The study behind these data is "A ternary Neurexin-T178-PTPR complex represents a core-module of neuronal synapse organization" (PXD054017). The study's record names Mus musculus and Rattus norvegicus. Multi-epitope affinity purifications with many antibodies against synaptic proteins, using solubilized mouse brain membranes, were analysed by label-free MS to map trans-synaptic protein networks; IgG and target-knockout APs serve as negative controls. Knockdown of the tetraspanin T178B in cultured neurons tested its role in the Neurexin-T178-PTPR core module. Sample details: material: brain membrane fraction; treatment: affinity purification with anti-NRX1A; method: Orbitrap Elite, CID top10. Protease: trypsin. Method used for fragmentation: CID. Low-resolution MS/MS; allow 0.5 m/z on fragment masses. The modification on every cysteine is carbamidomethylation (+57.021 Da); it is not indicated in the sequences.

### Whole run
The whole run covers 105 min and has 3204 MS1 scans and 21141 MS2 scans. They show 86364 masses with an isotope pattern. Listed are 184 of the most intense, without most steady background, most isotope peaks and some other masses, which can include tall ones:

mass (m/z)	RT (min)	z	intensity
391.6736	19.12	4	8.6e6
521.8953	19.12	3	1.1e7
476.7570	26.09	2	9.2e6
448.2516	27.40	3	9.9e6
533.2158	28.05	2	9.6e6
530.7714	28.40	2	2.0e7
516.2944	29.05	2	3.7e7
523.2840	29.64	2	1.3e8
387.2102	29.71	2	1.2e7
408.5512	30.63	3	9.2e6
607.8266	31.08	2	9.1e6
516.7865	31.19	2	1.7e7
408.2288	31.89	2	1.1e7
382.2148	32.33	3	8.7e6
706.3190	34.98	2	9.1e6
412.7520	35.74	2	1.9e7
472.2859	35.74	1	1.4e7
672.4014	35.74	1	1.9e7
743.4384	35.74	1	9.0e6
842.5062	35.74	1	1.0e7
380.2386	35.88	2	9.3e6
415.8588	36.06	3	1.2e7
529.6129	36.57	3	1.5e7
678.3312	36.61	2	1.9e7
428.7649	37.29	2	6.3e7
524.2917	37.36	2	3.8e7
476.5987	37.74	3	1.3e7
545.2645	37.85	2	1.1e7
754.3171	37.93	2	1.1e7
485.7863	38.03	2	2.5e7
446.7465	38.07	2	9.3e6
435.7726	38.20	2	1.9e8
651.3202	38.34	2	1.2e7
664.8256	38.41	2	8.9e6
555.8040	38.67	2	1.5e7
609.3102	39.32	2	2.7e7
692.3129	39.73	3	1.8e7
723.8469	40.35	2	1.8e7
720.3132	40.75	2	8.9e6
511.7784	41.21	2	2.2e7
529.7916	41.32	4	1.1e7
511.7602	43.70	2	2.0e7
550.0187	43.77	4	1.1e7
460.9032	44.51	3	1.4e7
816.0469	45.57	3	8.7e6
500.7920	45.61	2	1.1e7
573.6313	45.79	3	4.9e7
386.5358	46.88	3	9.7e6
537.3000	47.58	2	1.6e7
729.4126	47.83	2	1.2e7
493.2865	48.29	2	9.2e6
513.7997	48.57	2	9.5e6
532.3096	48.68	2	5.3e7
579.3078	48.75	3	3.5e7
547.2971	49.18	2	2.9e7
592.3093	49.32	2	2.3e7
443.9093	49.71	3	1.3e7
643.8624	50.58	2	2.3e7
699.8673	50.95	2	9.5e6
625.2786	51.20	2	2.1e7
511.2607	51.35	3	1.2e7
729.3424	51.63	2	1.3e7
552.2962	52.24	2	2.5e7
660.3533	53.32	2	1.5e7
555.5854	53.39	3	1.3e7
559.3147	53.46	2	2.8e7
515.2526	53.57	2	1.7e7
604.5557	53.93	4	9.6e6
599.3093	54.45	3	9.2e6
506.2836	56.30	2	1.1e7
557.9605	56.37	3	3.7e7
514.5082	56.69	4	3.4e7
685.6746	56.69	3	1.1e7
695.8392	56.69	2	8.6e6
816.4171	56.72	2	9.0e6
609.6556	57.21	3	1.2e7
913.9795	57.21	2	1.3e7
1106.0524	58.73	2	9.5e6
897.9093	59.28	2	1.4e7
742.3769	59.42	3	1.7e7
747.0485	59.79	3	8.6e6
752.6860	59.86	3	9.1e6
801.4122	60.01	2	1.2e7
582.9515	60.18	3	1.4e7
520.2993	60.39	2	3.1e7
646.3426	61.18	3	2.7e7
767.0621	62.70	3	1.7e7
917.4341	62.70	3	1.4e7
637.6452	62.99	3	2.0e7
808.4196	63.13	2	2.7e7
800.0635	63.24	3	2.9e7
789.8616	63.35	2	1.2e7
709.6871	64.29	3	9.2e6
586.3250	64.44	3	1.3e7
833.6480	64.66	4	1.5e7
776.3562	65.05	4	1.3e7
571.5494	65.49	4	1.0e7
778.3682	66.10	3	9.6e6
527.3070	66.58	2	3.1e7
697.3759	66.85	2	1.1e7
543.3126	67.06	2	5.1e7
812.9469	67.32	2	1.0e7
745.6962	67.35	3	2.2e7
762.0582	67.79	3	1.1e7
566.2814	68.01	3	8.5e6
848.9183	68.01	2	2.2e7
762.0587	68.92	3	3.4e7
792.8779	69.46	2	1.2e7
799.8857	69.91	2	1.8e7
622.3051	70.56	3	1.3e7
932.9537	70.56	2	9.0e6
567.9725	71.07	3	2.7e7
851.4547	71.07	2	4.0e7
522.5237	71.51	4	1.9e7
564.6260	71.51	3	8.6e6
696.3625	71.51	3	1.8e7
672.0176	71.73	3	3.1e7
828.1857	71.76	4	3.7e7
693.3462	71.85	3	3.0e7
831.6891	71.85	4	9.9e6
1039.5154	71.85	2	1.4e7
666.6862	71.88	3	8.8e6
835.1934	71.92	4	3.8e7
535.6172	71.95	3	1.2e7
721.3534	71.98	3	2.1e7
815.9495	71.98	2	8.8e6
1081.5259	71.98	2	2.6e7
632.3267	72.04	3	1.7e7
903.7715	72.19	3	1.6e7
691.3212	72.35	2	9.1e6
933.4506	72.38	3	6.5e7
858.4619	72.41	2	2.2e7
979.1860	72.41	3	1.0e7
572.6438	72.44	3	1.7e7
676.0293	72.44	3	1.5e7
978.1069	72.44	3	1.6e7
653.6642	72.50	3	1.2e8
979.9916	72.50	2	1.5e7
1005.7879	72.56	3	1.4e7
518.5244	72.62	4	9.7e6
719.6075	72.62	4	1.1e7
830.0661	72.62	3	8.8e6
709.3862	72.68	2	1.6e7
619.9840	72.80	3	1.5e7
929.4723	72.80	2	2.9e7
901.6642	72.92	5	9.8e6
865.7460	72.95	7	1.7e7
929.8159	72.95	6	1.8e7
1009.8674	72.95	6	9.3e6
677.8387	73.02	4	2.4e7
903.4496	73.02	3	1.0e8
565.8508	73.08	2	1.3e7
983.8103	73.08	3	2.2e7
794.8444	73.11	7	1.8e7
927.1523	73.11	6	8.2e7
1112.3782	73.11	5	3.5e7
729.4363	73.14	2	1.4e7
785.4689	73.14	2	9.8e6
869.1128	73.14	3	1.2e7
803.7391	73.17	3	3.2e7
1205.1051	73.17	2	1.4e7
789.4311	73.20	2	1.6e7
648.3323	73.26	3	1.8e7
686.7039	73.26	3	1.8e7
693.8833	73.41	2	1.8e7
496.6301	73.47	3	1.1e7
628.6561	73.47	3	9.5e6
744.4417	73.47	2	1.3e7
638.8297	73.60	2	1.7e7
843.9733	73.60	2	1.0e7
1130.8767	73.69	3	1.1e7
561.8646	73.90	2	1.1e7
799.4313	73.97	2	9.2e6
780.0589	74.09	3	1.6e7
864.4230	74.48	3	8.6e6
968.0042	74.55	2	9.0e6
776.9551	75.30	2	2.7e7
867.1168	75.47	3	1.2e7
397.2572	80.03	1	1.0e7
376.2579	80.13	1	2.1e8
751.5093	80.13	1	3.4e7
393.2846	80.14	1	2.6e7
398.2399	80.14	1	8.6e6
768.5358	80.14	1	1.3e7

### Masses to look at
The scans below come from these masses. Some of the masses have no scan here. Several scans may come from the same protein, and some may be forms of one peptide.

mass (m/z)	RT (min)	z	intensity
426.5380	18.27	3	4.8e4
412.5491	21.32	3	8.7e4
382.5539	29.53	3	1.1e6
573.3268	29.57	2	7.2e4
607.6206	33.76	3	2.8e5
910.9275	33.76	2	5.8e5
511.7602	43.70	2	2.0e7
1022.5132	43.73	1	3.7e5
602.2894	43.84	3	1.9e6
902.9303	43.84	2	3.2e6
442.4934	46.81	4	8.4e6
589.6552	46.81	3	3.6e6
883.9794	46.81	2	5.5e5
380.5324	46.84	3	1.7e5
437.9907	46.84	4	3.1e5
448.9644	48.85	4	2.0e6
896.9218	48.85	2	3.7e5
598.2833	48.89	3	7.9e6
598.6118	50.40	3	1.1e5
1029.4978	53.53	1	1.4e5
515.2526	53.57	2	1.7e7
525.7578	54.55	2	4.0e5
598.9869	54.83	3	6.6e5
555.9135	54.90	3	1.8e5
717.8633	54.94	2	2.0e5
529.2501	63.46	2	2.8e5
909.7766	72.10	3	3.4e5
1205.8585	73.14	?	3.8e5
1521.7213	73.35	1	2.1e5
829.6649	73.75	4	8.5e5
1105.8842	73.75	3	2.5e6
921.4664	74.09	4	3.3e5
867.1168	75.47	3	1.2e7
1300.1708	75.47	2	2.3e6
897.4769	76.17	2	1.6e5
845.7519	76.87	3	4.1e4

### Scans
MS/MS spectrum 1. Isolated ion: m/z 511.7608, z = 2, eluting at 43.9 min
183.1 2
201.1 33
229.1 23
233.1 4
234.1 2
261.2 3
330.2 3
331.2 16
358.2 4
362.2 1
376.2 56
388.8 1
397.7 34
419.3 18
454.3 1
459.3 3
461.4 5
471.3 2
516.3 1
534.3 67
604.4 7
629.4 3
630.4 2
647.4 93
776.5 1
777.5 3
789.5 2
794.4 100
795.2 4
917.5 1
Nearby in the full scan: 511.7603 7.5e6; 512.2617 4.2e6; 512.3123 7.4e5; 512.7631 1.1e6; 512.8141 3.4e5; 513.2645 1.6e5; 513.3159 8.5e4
Fragment matches:
a2	201.1
b2	229.1
b3-18	358.2
y3	362.2
b3	376.2
y7^2	397.7
y4	419.3
a4	461.4
b4-18	471.3
y5-18	516.3
y5	534.3
b5	604.4
y6-18	629.4
y6	647.4
y7-17	777.5
b7	789.5
y7	794.4
Top hit: DLFIDGQSK, firm
Protein: Neurexin-1 (Nrxn1, Q9CS84)

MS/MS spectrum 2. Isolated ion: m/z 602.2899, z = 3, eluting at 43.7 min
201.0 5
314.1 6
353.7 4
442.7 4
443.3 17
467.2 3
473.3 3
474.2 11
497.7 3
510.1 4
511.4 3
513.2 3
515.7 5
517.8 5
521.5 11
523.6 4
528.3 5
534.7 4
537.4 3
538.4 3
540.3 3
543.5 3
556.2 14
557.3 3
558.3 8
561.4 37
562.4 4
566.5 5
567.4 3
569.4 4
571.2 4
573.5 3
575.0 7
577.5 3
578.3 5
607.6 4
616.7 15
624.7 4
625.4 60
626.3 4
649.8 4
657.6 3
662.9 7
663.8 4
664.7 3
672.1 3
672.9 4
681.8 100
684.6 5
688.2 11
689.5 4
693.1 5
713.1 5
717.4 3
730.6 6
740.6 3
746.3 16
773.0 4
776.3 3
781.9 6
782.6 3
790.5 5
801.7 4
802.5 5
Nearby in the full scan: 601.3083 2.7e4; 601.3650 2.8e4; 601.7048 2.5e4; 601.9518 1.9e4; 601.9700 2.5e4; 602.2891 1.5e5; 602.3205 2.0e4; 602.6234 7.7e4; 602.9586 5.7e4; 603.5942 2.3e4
Fragment matches:
b3	314.1
b4	443.3
b5	556.2
b5 iso1	557.3
y11^2	561.4
y5	578.3
y12-18^2 or y12-17^2	616.7
y12^2	625.4
y13^2	681.8
y14^2	746.3
Top hit: (-17.03)-QMAEIQSTAGVKPSCSK, firm
Protein: Neurexin-1 (Nrxn1, Q9CS84)

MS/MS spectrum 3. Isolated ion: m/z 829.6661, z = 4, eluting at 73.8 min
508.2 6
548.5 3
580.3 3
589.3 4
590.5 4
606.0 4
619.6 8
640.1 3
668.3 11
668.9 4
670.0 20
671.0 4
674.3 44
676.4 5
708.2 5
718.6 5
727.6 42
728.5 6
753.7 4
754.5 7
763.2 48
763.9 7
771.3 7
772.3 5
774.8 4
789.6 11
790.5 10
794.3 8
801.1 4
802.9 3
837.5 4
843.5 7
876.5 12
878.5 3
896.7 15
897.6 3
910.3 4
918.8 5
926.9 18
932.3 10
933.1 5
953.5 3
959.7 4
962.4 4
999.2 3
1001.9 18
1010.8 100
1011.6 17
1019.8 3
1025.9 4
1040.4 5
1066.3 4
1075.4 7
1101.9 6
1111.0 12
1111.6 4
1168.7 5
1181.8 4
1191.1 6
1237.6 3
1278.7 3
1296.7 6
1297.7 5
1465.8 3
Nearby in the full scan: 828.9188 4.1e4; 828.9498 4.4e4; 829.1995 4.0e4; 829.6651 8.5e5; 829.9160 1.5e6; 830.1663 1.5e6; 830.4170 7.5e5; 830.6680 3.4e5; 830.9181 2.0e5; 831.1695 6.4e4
Fragment matches:
b5	589.3
y19-18^3	668.3
y12^2	670.0
y19^3	674.3
b6	676.4
y13^2	727.6
y14^2	763.2
b7	789.6
y22^3 or y7-18	794.3
b16^2	896.7
y17^2	926.9
b17^2	932.3
y19-18^2 or y19-17^2	1001.9
y19^2	1010.8
y21^2	1111.0
y11	1237.6
b11-18	1278.7
b11	1296.7
b11 iso1	1297.7
Top hit: LQLSFSIFCAEPATLLADTPVNDGAWHSVR, good
Protein: Neurexin-1 (Nrxn1, Q9CS84)

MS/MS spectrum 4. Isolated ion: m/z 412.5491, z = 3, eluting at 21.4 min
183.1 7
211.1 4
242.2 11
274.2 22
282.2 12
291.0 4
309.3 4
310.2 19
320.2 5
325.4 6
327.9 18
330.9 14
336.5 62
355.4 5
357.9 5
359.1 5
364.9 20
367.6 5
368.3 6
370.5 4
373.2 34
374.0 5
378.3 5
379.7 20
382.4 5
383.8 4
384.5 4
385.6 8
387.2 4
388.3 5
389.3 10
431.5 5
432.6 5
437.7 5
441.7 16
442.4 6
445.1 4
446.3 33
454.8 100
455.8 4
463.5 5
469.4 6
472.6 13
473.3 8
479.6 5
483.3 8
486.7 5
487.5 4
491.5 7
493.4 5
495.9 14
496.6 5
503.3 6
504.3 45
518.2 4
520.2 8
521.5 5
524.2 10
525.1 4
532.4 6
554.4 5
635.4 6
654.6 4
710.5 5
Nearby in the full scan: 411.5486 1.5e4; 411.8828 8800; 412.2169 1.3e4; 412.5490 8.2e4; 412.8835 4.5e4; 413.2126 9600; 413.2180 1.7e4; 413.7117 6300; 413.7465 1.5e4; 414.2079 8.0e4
Fragment matches:
y2	274.2
b5^2 or b3-18	310.2
y8^3	336.5
y6^2	373.2
y3	389.3
y7^2	454.8
y4	503.3
y8^2	504.3
Top hit: EVVYKNNDVR, firm
Protein: Neurexin-1 (Nrxn1, Q9CS84)

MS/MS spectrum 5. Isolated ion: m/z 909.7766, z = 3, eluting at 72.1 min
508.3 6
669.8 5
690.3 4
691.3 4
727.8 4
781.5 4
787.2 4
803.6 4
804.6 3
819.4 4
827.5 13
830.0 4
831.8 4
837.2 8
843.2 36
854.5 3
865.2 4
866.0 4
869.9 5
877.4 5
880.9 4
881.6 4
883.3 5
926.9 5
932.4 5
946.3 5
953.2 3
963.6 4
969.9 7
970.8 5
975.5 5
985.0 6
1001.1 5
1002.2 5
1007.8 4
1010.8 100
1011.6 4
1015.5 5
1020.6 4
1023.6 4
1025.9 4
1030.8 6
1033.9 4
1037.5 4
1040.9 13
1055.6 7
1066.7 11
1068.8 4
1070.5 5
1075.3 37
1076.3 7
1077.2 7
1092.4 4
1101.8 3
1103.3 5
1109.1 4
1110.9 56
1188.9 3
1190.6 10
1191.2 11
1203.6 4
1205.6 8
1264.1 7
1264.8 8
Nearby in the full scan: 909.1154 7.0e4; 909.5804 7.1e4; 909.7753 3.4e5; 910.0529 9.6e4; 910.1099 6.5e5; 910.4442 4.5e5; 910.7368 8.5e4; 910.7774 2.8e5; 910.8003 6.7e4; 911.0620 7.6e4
Fragment matches:
b4	508.3
y23-18^3	837.2
y23^3	843.2
y19^2	1010.8
y20^2	1075.3
y21^2	1110.9
y22^2	1190.6
b11	1203.6
y23^2	1264.1
Top hit: SIFCAEPATLLADTPVNDGAWHSVR, good
Protein: Neurexin-1 (Nrxn1, Q9CS84)

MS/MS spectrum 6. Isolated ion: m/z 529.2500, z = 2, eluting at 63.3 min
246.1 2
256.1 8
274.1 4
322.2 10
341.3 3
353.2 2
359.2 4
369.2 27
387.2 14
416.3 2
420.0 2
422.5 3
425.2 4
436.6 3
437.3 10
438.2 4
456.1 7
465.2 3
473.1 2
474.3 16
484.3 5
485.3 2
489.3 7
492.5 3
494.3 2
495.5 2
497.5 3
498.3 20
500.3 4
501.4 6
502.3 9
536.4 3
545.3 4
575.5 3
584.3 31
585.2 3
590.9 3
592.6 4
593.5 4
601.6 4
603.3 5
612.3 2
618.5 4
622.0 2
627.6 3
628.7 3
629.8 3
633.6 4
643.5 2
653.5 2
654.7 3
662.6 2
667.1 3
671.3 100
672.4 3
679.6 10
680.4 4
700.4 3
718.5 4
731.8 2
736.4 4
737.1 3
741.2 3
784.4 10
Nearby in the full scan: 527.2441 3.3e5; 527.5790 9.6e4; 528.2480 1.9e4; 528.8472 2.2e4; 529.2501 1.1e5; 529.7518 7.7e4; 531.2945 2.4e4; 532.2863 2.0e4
Fragment matches:
a3	246.1
b3-18	256.1
b3	274.1
y2	322.2
b4-18	369.2
b4	387.2
y3	437.3
y3 iso1	438.2
b5	474.3
y4	584.3
y4 iso1	585.2
b6-18	603.3
y5	671.3
y5 iso1	672.4
b7	736.4
y6	784.4
Top hit: (+27.99)-TGSISFDFR, good
Protein: Neurexin-1 (Nrxn1, Q9CS84)

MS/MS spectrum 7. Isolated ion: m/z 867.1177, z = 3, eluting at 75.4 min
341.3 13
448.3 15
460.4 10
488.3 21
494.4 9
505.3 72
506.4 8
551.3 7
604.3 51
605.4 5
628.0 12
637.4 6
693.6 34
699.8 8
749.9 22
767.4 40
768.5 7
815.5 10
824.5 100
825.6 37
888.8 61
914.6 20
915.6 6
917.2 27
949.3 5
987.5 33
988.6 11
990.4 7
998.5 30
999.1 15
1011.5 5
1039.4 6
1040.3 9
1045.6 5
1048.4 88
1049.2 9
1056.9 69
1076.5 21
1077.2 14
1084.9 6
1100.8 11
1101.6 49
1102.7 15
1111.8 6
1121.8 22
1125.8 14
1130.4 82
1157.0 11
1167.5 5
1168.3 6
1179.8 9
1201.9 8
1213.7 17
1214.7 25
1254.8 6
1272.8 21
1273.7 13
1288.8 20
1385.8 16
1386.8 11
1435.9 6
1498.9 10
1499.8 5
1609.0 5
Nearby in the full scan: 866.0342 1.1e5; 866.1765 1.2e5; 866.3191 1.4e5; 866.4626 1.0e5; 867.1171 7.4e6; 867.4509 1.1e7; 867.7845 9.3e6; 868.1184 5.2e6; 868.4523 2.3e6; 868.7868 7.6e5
Fragment matches:
b4	341.3
y3	448.3
a5	460.4
b5	488.3
y8^2	494.4
y4	505.3
y4 iso1	506.4
y9^2	551.3
y5	604.3
y5 iso1	605.4
b12-18^2	628.0
b13^2	693.6
y12^2	699.8
b14^2	749.9
y6	767.4
y6 iso1	768.5
b8	815.5
y7	824.5
y7 iso1	825.6
b16^2	888.8
b9	914.6
b9 iso1	915.6
b17^2	917.2
y8	987.5
y8 iso1	988.6
b18^2	998.5
b19^2	1048.4
y18^2	1056.9
b20^2	1076.5
y9	1101.6
y9 iso1	1102.7
y19^2	1130.4
b21^2	1157.0
y20^2	1179.8
y10	1214.7
b12-18	1254.8
b12	1272.8
b12 iso1	1273.7
b13	1385.8
b13 iso1	1386.8
b14	1498.9
Top hit: AGLVFPTEVWTALLNYGYVGCIR, firm
Protein: Neurexin-1 (Nrxn1, Q9CS84)

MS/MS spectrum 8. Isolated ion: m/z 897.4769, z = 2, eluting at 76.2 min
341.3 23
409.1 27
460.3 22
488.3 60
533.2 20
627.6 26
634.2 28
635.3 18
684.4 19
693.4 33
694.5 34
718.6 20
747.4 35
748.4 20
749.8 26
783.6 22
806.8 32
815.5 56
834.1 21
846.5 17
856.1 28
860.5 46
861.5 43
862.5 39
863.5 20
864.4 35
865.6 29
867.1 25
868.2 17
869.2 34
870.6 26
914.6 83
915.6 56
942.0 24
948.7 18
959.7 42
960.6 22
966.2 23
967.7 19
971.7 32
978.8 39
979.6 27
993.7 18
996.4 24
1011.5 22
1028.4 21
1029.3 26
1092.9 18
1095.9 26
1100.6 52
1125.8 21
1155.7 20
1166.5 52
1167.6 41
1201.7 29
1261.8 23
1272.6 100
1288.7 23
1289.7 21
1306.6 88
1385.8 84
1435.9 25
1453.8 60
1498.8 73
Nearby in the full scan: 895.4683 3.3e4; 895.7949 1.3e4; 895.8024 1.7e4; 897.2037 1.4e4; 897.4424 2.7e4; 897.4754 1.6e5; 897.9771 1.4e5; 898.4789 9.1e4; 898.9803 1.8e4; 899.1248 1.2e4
Compared with scan 7, this peptide measures about 805.39 Da lighter. Shared peaks include scan 7's b4, b5, b8, b9, b12, b13 and b14.
Fragment matches:
b4	341.3
a5	460.3
b5	488.3
y6	694.5
b8	815.5
b9	914.6
b9 iso1	915.6
y8	979.6
b10	1100.6
b11	1201.7
b12	1272.6
y11-18	1288.7
y11-18 iso1	1289.7
y11	1306.6
b13	1385.8
y12	1453.8
b14	1498.8
Top hit: AGLVFPTEVWTALLNY, firm
Protein: Neurexin-1 (Nrxn1, Q9CS84)

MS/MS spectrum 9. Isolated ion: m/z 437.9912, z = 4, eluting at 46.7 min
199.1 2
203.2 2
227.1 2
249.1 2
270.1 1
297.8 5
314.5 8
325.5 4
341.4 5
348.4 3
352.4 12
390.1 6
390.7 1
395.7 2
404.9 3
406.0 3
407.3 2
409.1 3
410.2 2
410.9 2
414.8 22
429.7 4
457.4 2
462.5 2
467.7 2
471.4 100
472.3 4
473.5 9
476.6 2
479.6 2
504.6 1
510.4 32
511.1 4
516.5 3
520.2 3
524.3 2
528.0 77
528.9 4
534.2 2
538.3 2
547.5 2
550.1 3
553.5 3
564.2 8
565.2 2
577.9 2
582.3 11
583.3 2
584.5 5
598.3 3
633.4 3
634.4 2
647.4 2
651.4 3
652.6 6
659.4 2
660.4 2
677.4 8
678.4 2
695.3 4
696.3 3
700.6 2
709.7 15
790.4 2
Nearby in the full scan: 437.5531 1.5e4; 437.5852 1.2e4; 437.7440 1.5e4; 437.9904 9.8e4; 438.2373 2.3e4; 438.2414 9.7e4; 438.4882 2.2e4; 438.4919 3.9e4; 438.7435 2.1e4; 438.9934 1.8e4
Fragment matches:
b2	203.2
y9^3	352.4
y7^2	414.8
y4	457.4
y8^2	471.4
y13-18^3	473.5
y14-18^3	510.4
y9^2	528.0
b6-18	564.2
b6	582.3
b6 iso1	583.3
y10^2	584.5
b7-18	677.4
b7-18 iso1	678.4
b7	695.3
y13-18^2	709.7
Top hit: TTE(-18.01)PNGLILFSHGKPR, tentative; alternatively T(-18.01)TEPNGLILFSHGKPR, speculative; alternatively TT(-18.01)EPNGLILFSHGKPR, speculative
Protein: Neurexin-1 (Nrxn1, Q9CS84), if the peptide is right

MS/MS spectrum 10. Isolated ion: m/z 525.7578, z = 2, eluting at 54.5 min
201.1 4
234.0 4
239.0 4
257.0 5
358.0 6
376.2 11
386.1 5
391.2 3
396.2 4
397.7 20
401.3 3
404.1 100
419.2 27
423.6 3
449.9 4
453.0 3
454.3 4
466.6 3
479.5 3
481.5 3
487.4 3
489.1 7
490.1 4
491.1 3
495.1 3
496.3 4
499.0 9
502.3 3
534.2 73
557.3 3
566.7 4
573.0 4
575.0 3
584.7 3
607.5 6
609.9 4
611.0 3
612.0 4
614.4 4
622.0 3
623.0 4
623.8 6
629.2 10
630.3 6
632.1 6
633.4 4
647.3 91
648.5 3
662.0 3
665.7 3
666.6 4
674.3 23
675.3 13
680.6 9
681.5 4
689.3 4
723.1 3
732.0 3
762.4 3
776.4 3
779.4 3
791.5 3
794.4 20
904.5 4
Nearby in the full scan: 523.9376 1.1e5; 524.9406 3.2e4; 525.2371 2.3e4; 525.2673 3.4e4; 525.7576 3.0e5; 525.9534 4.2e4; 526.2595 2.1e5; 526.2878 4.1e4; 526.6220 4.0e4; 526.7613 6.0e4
Compared with scan 1, this peptide measures about 27.99 Da heavier. Shared peaks include that scan's y4, y5, y6, y7 and y7^2. Moved by the same mass: that scan's b2 to 257.0, b3 to 404.1.
Fragment matches:
y2	234.0
b2-18	239.0
b2	257.0
a3	376.2
b3-18	386.1
y7^2	397.7
y4-18	401.3
b3	404.1
y4	419.2
y5	534.2
y6	647.3
y6 iso1	648.5
b6	689.3
y7-18	776.4
y7	794.4
b8	904.5
Top hit: (+27.99)-DLFIDGQSK, good
Protein: Neurexin-1 (Nrxn1, Q9CS84)

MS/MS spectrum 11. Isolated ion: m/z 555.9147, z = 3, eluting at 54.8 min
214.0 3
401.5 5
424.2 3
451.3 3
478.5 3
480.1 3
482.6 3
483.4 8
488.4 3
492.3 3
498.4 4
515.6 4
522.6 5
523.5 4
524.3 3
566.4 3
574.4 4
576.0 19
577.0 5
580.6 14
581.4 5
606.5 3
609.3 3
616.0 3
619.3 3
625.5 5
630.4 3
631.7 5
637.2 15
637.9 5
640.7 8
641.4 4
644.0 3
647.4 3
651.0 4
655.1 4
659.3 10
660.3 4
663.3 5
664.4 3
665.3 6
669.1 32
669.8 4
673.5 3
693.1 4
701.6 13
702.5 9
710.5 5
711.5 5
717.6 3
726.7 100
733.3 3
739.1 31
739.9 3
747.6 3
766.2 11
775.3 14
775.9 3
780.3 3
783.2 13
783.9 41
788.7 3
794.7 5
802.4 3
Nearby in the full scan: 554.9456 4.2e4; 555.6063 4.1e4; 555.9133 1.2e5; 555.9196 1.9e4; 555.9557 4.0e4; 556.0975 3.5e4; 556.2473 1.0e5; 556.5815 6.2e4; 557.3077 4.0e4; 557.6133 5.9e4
Fragment matches:
b2	214.0
y3	451.3
y4	566.4
y8^2	576.0
y9^2	640.7
y5	665.3
y10^2	669.1
y11^2	726.7
y12-18^2 or y12-17^2	775.3
y12^2	783.9
y6	802.4
Top hit: VNDGEWYHVDFQ(+0.98)R, good
Protein: Neurexin-1 (Nrxn1, Q9CS84)

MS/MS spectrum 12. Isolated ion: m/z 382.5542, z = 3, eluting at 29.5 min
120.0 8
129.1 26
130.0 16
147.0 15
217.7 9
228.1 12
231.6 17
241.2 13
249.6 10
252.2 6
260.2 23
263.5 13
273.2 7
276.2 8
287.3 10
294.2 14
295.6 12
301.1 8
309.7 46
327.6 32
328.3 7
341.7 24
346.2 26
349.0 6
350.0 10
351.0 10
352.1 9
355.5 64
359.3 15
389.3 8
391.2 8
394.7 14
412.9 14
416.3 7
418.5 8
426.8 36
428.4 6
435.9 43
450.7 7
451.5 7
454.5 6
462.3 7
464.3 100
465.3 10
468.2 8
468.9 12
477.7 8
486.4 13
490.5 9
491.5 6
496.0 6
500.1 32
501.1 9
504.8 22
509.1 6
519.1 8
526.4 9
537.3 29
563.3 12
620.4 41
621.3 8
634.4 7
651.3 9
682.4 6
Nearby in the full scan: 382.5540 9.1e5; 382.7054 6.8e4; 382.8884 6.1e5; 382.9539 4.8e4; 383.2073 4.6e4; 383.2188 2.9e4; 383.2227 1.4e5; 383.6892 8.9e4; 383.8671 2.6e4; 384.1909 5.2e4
Fragment matches:
y1	147.0
b2	276.2
y2	294.2
b6^2	341.7
b3	389.3
b7^2	391.2
b8^2	426.8
y8^2	435.9
y4	464.3
y4 iso1	465.3
y9^2 or b9^2	500.1
b4	526.4
y5	563.3
y6	620.4
y6 iso1	621.3
b6	682.4
Top hit: M(+15.99)KIHGVVAFK, good
Protein: Neurexin-1 (Nrxn1, Q9CS84)

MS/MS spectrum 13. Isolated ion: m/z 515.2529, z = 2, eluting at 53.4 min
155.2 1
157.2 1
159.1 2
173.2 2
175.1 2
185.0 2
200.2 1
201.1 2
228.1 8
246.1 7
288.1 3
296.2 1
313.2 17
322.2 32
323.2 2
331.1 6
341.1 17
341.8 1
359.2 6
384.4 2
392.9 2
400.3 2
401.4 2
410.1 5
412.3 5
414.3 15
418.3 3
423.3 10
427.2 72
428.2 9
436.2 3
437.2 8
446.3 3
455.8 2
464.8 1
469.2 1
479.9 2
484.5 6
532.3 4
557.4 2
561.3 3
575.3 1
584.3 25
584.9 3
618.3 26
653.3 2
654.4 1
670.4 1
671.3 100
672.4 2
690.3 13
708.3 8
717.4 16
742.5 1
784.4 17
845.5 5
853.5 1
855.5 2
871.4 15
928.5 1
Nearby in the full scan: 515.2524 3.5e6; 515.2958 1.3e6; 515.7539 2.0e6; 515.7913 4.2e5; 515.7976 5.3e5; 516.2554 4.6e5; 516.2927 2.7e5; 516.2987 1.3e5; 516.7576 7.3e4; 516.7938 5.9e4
Compared with scan 6, the neutral mass is about 27.99 Da lighter. Shared peaks include scan 6's y2, y3, y4, y5 and y6. Moved by the same mass: scan 6's b3 to 246.1, b4 to 359.2, b5 to 446.3, b7 to 708.3.
Fragment matches:
b2	159.1
y1	175.1
b3-18	228.1
b3	246.1
y2	322.2
a4	331.1
b4-18	341.1
b4	359.2
a5	418.3
y7-18^2	427.2
y7^2	436.2
y3	437.2
b5	446.3
y4	584.3
y5-18	653.3
y5	671.3
y5 iso1	672.4
b7-18	690.3
b7	708.3
y6	784.4
y7	871.4
Top hit: TGSISFDFR, firm
Protein: Neurexin-1 (Nrxn1, Q9CS84)

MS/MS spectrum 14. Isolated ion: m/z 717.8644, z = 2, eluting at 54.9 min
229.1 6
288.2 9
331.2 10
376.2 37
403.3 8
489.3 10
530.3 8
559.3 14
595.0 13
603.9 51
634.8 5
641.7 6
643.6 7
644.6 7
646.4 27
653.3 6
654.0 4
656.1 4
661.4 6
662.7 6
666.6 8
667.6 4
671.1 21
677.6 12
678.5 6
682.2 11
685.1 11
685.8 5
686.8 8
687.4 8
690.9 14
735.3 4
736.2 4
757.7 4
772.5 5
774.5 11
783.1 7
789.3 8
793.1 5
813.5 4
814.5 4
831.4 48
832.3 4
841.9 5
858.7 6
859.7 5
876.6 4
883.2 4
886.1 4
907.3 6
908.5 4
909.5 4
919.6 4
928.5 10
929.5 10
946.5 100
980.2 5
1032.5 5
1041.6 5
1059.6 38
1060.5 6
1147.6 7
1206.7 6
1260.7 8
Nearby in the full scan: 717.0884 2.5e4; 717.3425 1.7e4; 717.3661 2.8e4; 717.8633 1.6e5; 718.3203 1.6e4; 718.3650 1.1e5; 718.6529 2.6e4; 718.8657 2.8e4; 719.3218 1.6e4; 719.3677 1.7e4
Compared with scan 1, the neutral mass is about 412.21 Da heavier. The peaks in common include scan 1's b2, b3 and b7. Shifted by that mass: that scan's y3 to 774.5 (y6 here), y4 to 831.4 (y7 here), y5 to 946.5 (y8 here), y6 to 1059.6 (y9 here), y7 to 1206.7 (y10 here).
Fragment matches:
b2	229.1
y2	288.2
b3	376.2
y3	403.3
b4	489.3
y9^2	530.3
y4	559.3
y10-18^2	595.0
y10^2	603.9
y5	646.4
b6	661.4
b7-17	772.5
y6	774.5
b7	789.3
y7-18	813.5
y7-17	814.5
y7	831.4
y7 iso1	832.3
y8-18	928.5
y8-17	929.5
y8	946.5
b9	1032.5
y9-18	1041.6
y9	1059.6
y9 iso1	1060.5
b10	1147.6
y10	1206.7
b11	1260.7
Top hit: DLFIDGQSK(+27.99)DIR, good
Protein: Neurexin-1 (Nrxn1, Q9CS84)

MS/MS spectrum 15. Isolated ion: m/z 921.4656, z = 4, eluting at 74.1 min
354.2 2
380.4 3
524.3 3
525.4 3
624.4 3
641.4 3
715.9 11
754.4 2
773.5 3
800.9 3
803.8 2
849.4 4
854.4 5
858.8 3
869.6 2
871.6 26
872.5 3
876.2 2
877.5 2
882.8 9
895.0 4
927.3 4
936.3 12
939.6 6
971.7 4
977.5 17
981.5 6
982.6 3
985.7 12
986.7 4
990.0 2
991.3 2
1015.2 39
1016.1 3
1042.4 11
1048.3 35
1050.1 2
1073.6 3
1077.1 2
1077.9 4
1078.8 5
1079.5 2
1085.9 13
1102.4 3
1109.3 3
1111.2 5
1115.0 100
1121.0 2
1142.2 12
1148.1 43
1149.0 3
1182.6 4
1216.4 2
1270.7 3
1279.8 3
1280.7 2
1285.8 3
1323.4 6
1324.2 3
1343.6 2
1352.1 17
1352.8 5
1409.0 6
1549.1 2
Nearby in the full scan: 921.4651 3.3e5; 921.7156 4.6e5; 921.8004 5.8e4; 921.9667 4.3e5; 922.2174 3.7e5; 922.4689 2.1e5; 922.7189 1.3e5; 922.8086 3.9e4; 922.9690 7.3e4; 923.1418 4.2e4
Fragment matches:
b6-18	524.3
b7-17	624.4
b7	641.4
y12^2	715.9
b8	754.4
y13^2	773.5
b17^2	800.9
y7	869.6
y15^2	871.6
y24^3	882.8
y16^2	936.3
y27^3	977.5
b10	981.5
b10 iso1	982.6
y17^2	985.7
y28^3	1015.2
y18^2	1042.4
y29^3	1048.3
y30^3	1085.9
y31^3	1115.0
y20^2	1142.2
b13	1182.6
y23^2	1279.8
y24^2	1323.4
y25^2	1352.1
Top hit: NGAVSLVINLGSGAFEALVEPVN(+0.98)GKFNDNAWHDVK, good; alternatively NGAVSLVINLGSGAFEALVEPVNGKFN(+0.98)DNAWHDVK, speculative
Protein: Neurexin-1 (Nrxn1, Q9CS84)

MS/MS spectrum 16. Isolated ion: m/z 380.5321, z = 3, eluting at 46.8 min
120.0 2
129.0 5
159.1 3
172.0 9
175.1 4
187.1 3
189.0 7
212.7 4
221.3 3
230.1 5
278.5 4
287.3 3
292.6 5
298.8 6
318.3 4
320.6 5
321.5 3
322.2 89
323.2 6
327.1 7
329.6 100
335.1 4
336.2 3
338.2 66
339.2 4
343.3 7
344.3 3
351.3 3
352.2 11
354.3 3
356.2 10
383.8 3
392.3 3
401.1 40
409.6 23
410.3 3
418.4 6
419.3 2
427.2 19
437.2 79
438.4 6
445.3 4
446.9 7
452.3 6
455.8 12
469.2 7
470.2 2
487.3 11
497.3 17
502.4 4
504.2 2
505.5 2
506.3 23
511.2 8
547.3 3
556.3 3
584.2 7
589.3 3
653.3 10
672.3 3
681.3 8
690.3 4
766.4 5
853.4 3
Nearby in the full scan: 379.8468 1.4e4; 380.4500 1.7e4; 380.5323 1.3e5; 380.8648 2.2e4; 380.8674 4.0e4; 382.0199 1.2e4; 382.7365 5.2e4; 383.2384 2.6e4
Against scan 13, this peptide measures about 110.08 Da heavier. Recurring here: that scan's y1, y2, y3 and y4. Moved by the same mass: scan 13's b5 to 556.3 (b6 here).
Fragment matches:
F immonium	120.0
y1	175.1
b2	230.1
b3	287.3
y2	322.2
y5^2	327.1
b7^2	352.2
b4-18	356.2
y6^2	383.8
b8-18^2 or b8-17^2	401.1
b8^2	409.6
y7^2	427.2
y3	437.2
y3 iso1	438.4
y8^2	455.8
b5-18	469.2
b5	487.3
y9-18^2	497.3
y9^2	506.3
b6	556.3
y4	584.2
y5	653.3
y6	766.4
y7	853.4
Top hit: KTGSIS(-18.01)FDFR, good
Protein: Neurexin-1 (Nrxn1, Q9CS84)

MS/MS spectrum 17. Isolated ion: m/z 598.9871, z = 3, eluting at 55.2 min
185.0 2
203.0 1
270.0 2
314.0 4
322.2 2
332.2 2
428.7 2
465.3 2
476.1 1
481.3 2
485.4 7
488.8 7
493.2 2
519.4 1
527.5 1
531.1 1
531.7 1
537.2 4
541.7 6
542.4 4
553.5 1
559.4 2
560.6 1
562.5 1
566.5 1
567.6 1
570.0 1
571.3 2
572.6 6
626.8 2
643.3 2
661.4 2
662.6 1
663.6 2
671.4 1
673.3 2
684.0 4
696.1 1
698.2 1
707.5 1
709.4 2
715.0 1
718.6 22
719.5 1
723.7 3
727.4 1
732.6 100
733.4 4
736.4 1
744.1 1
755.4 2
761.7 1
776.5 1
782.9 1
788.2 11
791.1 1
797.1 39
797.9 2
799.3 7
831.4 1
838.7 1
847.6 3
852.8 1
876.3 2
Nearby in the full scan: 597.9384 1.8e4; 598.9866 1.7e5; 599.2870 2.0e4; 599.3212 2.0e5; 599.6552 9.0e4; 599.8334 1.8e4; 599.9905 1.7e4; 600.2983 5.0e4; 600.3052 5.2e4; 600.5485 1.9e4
Fragment matches:
b2-18	185.0
y7^2	428.7
y8^2	485.4
y13^3	488.8
y9^2	541.7
y12^2	684.0
y13^2	732.6
y14-18^2	788.2
y14^2	797.1
y15^2	847.6
Top hit: TTEPNGLILFS(+27.99)HGKPR, fair; alternatively TTEPNGLILFSHGK(+27.99)PR, speculative
Protein: Neurexin-1 (Nrxn1, Q9CS84)

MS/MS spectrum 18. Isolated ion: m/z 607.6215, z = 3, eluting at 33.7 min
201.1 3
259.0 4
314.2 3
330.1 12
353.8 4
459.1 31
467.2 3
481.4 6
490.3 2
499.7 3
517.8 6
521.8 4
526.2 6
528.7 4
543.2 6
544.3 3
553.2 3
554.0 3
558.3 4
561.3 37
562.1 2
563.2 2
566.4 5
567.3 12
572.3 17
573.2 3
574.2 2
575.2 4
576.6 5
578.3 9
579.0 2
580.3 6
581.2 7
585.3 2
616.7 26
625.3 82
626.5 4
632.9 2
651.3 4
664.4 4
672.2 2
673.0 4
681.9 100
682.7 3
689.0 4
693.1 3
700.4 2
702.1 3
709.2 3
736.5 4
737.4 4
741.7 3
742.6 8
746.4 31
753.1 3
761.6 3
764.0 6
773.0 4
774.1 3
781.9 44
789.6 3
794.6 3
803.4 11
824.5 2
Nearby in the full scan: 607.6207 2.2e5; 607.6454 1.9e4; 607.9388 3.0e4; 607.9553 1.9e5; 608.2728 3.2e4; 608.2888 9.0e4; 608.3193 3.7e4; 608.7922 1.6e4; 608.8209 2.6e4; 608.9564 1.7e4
Compared with scan 2, the neutral mass is about 15.99 Da heavier. The peaks in common include that scan's y5, y11^2, y12^2, y13^2 and y14^2. Moved by the same mass: that scan's b3 to 330.1, b4 to 459.1, b5 to 572.3.
Fragment matches:
b2	259.0
b3	330.1
b4	459.1
y9^2	467.2
y10^2	517.8
y11^2	561.3
b5	572.3
b5 iso1	573.2
y5	578.3
y12-17^2 or y12-18^2	616.7
y12^2	625.3
y13^2	681.9
b6	700.4
y14^2	746.4
y15^2	781.9
Top hit: (-17.03)-QM(+15.99)AEIQSTAGVKPSCSK, firm
Protein: Neurexin-1 (Nrxn1, Q9CS84)

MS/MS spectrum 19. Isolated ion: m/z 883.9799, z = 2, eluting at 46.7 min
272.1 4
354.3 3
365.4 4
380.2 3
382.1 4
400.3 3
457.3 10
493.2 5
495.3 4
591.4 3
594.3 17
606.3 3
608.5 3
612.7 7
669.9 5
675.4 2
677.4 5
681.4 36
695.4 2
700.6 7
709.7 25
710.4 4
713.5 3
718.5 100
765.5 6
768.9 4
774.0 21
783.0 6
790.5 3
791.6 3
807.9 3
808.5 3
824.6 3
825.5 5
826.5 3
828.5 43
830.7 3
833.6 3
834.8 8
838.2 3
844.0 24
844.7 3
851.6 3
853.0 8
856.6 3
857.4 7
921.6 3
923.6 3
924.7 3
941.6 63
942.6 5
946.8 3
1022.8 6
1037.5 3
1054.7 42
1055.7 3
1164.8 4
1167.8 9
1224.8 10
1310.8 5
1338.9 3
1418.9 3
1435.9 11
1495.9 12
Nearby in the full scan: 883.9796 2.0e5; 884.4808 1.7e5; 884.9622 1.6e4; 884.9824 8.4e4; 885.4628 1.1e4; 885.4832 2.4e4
Fragment matches:
y2	272.1
y3	400.3
y4	457.3
y5	594.3
y12^2	669.9
y6	681.4
b7-18	695.4
y13-18^2	709.7
b7	713.5
y13^2	718.5
y14-18^2	774.0
y14^2	783.0
b8-18	808.5
b8	826.5
y7	828.5
y15^2	833.6
b9-18	921.6
y8-18	923.6
y8	941.6
y8 iso1	942.6
y9	1054.7
y9 iso1	1055.7
y10	1167.8
y11	1224.8
b12	1310.8
y12	1338.9
y13-17	1418.9
y13	1435.9
b14	1495.9
Top hit: TTEPNGLILFSHGKPR, firm
Protein: Neurexin-1 (Nrxn1, Q9CS84)

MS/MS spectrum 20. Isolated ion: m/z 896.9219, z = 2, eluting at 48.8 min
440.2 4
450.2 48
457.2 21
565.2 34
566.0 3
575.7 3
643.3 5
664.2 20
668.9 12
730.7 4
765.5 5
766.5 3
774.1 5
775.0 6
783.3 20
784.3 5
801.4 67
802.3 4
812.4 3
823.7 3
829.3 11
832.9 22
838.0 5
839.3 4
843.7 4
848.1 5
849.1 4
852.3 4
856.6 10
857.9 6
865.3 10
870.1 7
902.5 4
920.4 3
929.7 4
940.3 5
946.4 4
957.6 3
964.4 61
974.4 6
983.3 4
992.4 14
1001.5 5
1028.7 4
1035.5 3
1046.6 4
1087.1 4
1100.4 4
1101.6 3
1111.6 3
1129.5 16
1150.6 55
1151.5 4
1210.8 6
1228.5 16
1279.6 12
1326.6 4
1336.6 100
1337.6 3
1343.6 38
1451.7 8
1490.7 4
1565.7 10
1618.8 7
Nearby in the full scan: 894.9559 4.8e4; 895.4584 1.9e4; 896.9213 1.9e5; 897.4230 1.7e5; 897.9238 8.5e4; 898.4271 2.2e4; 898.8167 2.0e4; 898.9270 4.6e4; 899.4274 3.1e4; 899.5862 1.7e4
Fragment matches:
b4-17	440.2
y3	450.2
b4	457.2
y4	565.2
y4 iso1	566.0
b6	643.3
y5	664.2
y10^2	668.9
y12^2 or y6-18	783.3
y6	801.4
y6 iso1	802.3
b7-17	812.4
b7	829.3
y13^2	832.9
y7-18	946.4
y7	964.4
b8-18	974.4
b8	992.4
b9-18	1111.6
b9	1129.5
y8	1150.6
y8 iso1	1151.5
b10	1228.5
y9	1279.6
b11-17	1326.6
y10	1336.6
y10 iso1	1337.6
b11	1343.6
y11	1451.7
b12	1490.7
y12	1565.7
b13	1618.8
Top hit: KVNDGEWYHVDFQR, firm
Protein: Neurexin-1 (Nrxn1, Q9CS84)

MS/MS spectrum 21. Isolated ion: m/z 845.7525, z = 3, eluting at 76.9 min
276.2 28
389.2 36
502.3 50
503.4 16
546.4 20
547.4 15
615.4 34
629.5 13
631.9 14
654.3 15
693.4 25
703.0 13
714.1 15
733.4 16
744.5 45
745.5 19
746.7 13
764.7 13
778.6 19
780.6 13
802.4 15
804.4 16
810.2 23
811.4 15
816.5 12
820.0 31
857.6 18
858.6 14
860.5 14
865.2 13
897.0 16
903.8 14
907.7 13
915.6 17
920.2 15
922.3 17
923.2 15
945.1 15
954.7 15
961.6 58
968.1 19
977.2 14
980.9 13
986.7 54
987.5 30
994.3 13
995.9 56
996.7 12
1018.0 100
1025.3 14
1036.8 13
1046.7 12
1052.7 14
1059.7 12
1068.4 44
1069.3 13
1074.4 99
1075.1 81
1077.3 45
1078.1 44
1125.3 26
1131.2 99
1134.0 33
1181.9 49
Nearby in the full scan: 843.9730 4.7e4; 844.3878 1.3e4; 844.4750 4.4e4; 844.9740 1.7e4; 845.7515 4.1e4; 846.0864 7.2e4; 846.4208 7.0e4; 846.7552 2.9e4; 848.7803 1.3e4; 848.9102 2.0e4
Fragment matches:
y2	276.2
y3	389.2
y4	502.3
y4 iso1	503.4
b5 or b10-18^2	546.4
y5	615.4
b6	693.4
y11^2	714.1
y6	744.5
y6 iso1	745.5
y7	857.6
y16^2	995.9
b18^2	1074.4
y17^2	1077.3
y18^2	1134.0
Top hit: GLVLYFDDEGFCDFLELILTR, firm
Protein: Neurexin-1 (Nrxn1, Q9CS84)

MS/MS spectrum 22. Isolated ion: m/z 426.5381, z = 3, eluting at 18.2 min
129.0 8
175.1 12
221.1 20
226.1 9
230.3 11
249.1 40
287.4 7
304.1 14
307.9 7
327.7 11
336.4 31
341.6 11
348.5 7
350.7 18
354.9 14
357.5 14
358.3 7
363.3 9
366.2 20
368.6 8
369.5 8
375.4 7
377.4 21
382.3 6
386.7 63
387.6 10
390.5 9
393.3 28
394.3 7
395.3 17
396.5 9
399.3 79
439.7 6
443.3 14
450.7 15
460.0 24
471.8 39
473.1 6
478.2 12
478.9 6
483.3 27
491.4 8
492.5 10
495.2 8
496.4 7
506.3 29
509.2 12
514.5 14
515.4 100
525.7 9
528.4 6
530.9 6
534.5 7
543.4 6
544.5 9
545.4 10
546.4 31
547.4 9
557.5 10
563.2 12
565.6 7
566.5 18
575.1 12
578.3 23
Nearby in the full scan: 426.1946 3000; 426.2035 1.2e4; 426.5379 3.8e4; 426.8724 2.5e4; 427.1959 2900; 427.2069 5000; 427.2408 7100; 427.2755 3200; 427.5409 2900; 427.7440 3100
Fragment matches:
b2	249.1
b3	336.4
b7^2	350.7
y6^2	358.3
b4	393.3
b4 iso1	394.3
y8^2	443.3
b9^2	460.0
y9^2	471.8
b5	506.3
y10^2	515.4
b11^2	566.5
y5	578.3
Top hit: (-17.03)-QHSGIGHAM(+15.99)VNK, firm
Protein: Neurexin-1 (Nrxn1, Q9CS84)

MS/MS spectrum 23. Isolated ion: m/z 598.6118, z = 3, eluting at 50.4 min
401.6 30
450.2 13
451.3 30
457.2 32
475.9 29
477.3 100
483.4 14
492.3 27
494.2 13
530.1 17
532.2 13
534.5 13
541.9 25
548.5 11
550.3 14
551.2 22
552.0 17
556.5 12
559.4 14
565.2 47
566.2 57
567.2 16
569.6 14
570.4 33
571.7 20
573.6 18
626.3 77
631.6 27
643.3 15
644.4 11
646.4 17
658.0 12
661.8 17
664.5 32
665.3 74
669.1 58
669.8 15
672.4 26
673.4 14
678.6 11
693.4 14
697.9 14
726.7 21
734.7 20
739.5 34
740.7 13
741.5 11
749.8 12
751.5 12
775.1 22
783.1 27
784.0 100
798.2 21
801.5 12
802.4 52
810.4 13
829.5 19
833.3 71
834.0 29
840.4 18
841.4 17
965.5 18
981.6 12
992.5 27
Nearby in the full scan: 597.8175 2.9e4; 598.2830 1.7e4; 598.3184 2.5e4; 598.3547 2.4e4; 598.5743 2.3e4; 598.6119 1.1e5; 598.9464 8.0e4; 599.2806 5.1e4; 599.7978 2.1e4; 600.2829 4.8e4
Compared with scan 20, this peptide measures about 0.98 Da heavier. Shared peaks include scan 20's b4, b6, b7, b8, y10^2 and y13^2.
Fragment matches:
y3	451.3
b4	457.2
y7^2	483.4
b9^2	565.2
y4	566.2
y4 iso1	567.2
b6	643.3
y5	665.3
y10^2	669.1
b11^2	672.4
y12^2	784.0
y6	802.4
b13^2	810.4
b7	829.5
y13^2	833.3
y7	965.5
b8	992.5
Top hit: KVNDGEWYHVDFQ(+0.98)R, good
Protein: Neurexin-1 (Nrxn1, Q9CS84)

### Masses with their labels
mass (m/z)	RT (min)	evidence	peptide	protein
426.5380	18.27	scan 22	(-17.03)-QHSGIGHAM(+15.99)VNK	Nrxn1
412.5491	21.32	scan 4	EVVYKNNDVR	Nrxn1
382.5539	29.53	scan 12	M(+15.99)KIHGVVAFK	Nrxn1
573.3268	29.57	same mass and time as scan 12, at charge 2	M(+15.99)KIHGVVAFK	Nrxn1
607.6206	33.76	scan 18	(-17.03)-QM(+15.99)AEIQSTAGVKPSCSK	Nrxn1
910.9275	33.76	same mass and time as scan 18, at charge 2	(-17.03)-QM(+15.99)AEIQSTAGVKPSCSK	Nrxn1
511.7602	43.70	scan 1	DLFIDGQSK	Nrxn1
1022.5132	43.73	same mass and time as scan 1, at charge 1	DLFIDGQSK	Nrxn1
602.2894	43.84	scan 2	(-17.03)-QMAEIQSTAGVKPSCSK	Nrxn1
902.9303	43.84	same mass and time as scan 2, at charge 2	(-17.03)-QMAEIQSTAGVKPSCSK	Nrxn1
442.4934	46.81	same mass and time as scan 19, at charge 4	TTEPNGLILFSHGKPR	Nrxn1
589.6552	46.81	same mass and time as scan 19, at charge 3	TTEPNGLILFSHGKPR	Nrxn1
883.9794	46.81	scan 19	TTEPNGLILFSHGKPR	Nrxn1
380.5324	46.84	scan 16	KTGSIS(-18.01)FDFR	Nrxn1
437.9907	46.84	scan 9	TTE(-18.01)PNGLILFSHGKPR (uncertain)	Nrxn1, if the peptide is right
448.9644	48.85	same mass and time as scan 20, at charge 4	KVNDGEWYHVDFQR	Nrxn1
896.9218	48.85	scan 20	KVNDGEWYHVDFQR	Nrxn1
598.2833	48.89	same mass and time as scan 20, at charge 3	KVNDGEWYHVDFQR	Nrxn1
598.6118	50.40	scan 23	KVNDGEWYHVDFQ(+0.98)R	Nrxn1
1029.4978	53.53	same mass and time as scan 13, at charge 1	TGSISFDFR	Nrxn1
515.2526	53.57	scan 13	TGSISFDFR	Nrxn1
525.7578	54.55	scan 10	(+27.99)-DLFIDGQSK	Nrxn1
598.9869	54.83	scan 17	TTEPNGLILFS(+27.99)HGKPR (site uncertain)	Nrxn1
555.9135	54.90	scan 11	VNDGEWYHVDFQ(+0.98)R	Nrxn1
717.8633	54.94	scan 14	DLFIDGQSK(+27.99)DIR	Nrxn1
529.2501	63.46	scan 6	(+27.99)-TGSISFDFR	Nrxn1
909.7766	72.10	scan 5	SIFCAEPATLLADTPVNDGAWHSVR	Nrxn1
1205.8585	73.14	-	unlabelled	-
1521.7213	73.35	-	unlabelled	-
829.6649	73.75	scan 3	LQLSFSIFCAEPATLLADTPVNDGAWHSVR	Nrxn1
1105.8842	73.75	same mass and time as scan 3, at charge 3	LQLSFSIFCAEPATLLADTPVNDGAWHSVR	Nrxn1
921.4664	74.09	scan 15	NGAVSLVINLGSGAFEALVEPVN(+0.98)GKFNDNAWHDVK (site uncertain)	Nrxn1
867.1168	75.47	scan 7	AGLVFPTEVWTALLNYGYVGCIR	Nrxn1
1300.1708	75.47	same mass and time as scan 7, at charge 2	AGLVFPTEVWTALLNYGYVGCIR	Nrxn1
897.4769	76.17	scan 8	AGLVFPTEVWTALLNY	Nrxn1
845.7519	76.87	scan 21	GLVLYFDDEGFCDFLELILTR	Nrxn1

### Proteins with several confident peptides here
- Scans 1, 2, 3, 4, 5, 6, 7, 8, 10, 11, 12, 13, 14, 15, 16, 17, 18, 19, 20, 21, 22 and 23: 17 peptides of Neurexin-1 (Nrxn1, Q9CS84). These scans cover residues 65-85, 89-118, 337-371, 378-389, 447-456, 470-479, 507-532, 576-589 and 630-681 of its 1514 residues. Scan 9 may belong here too.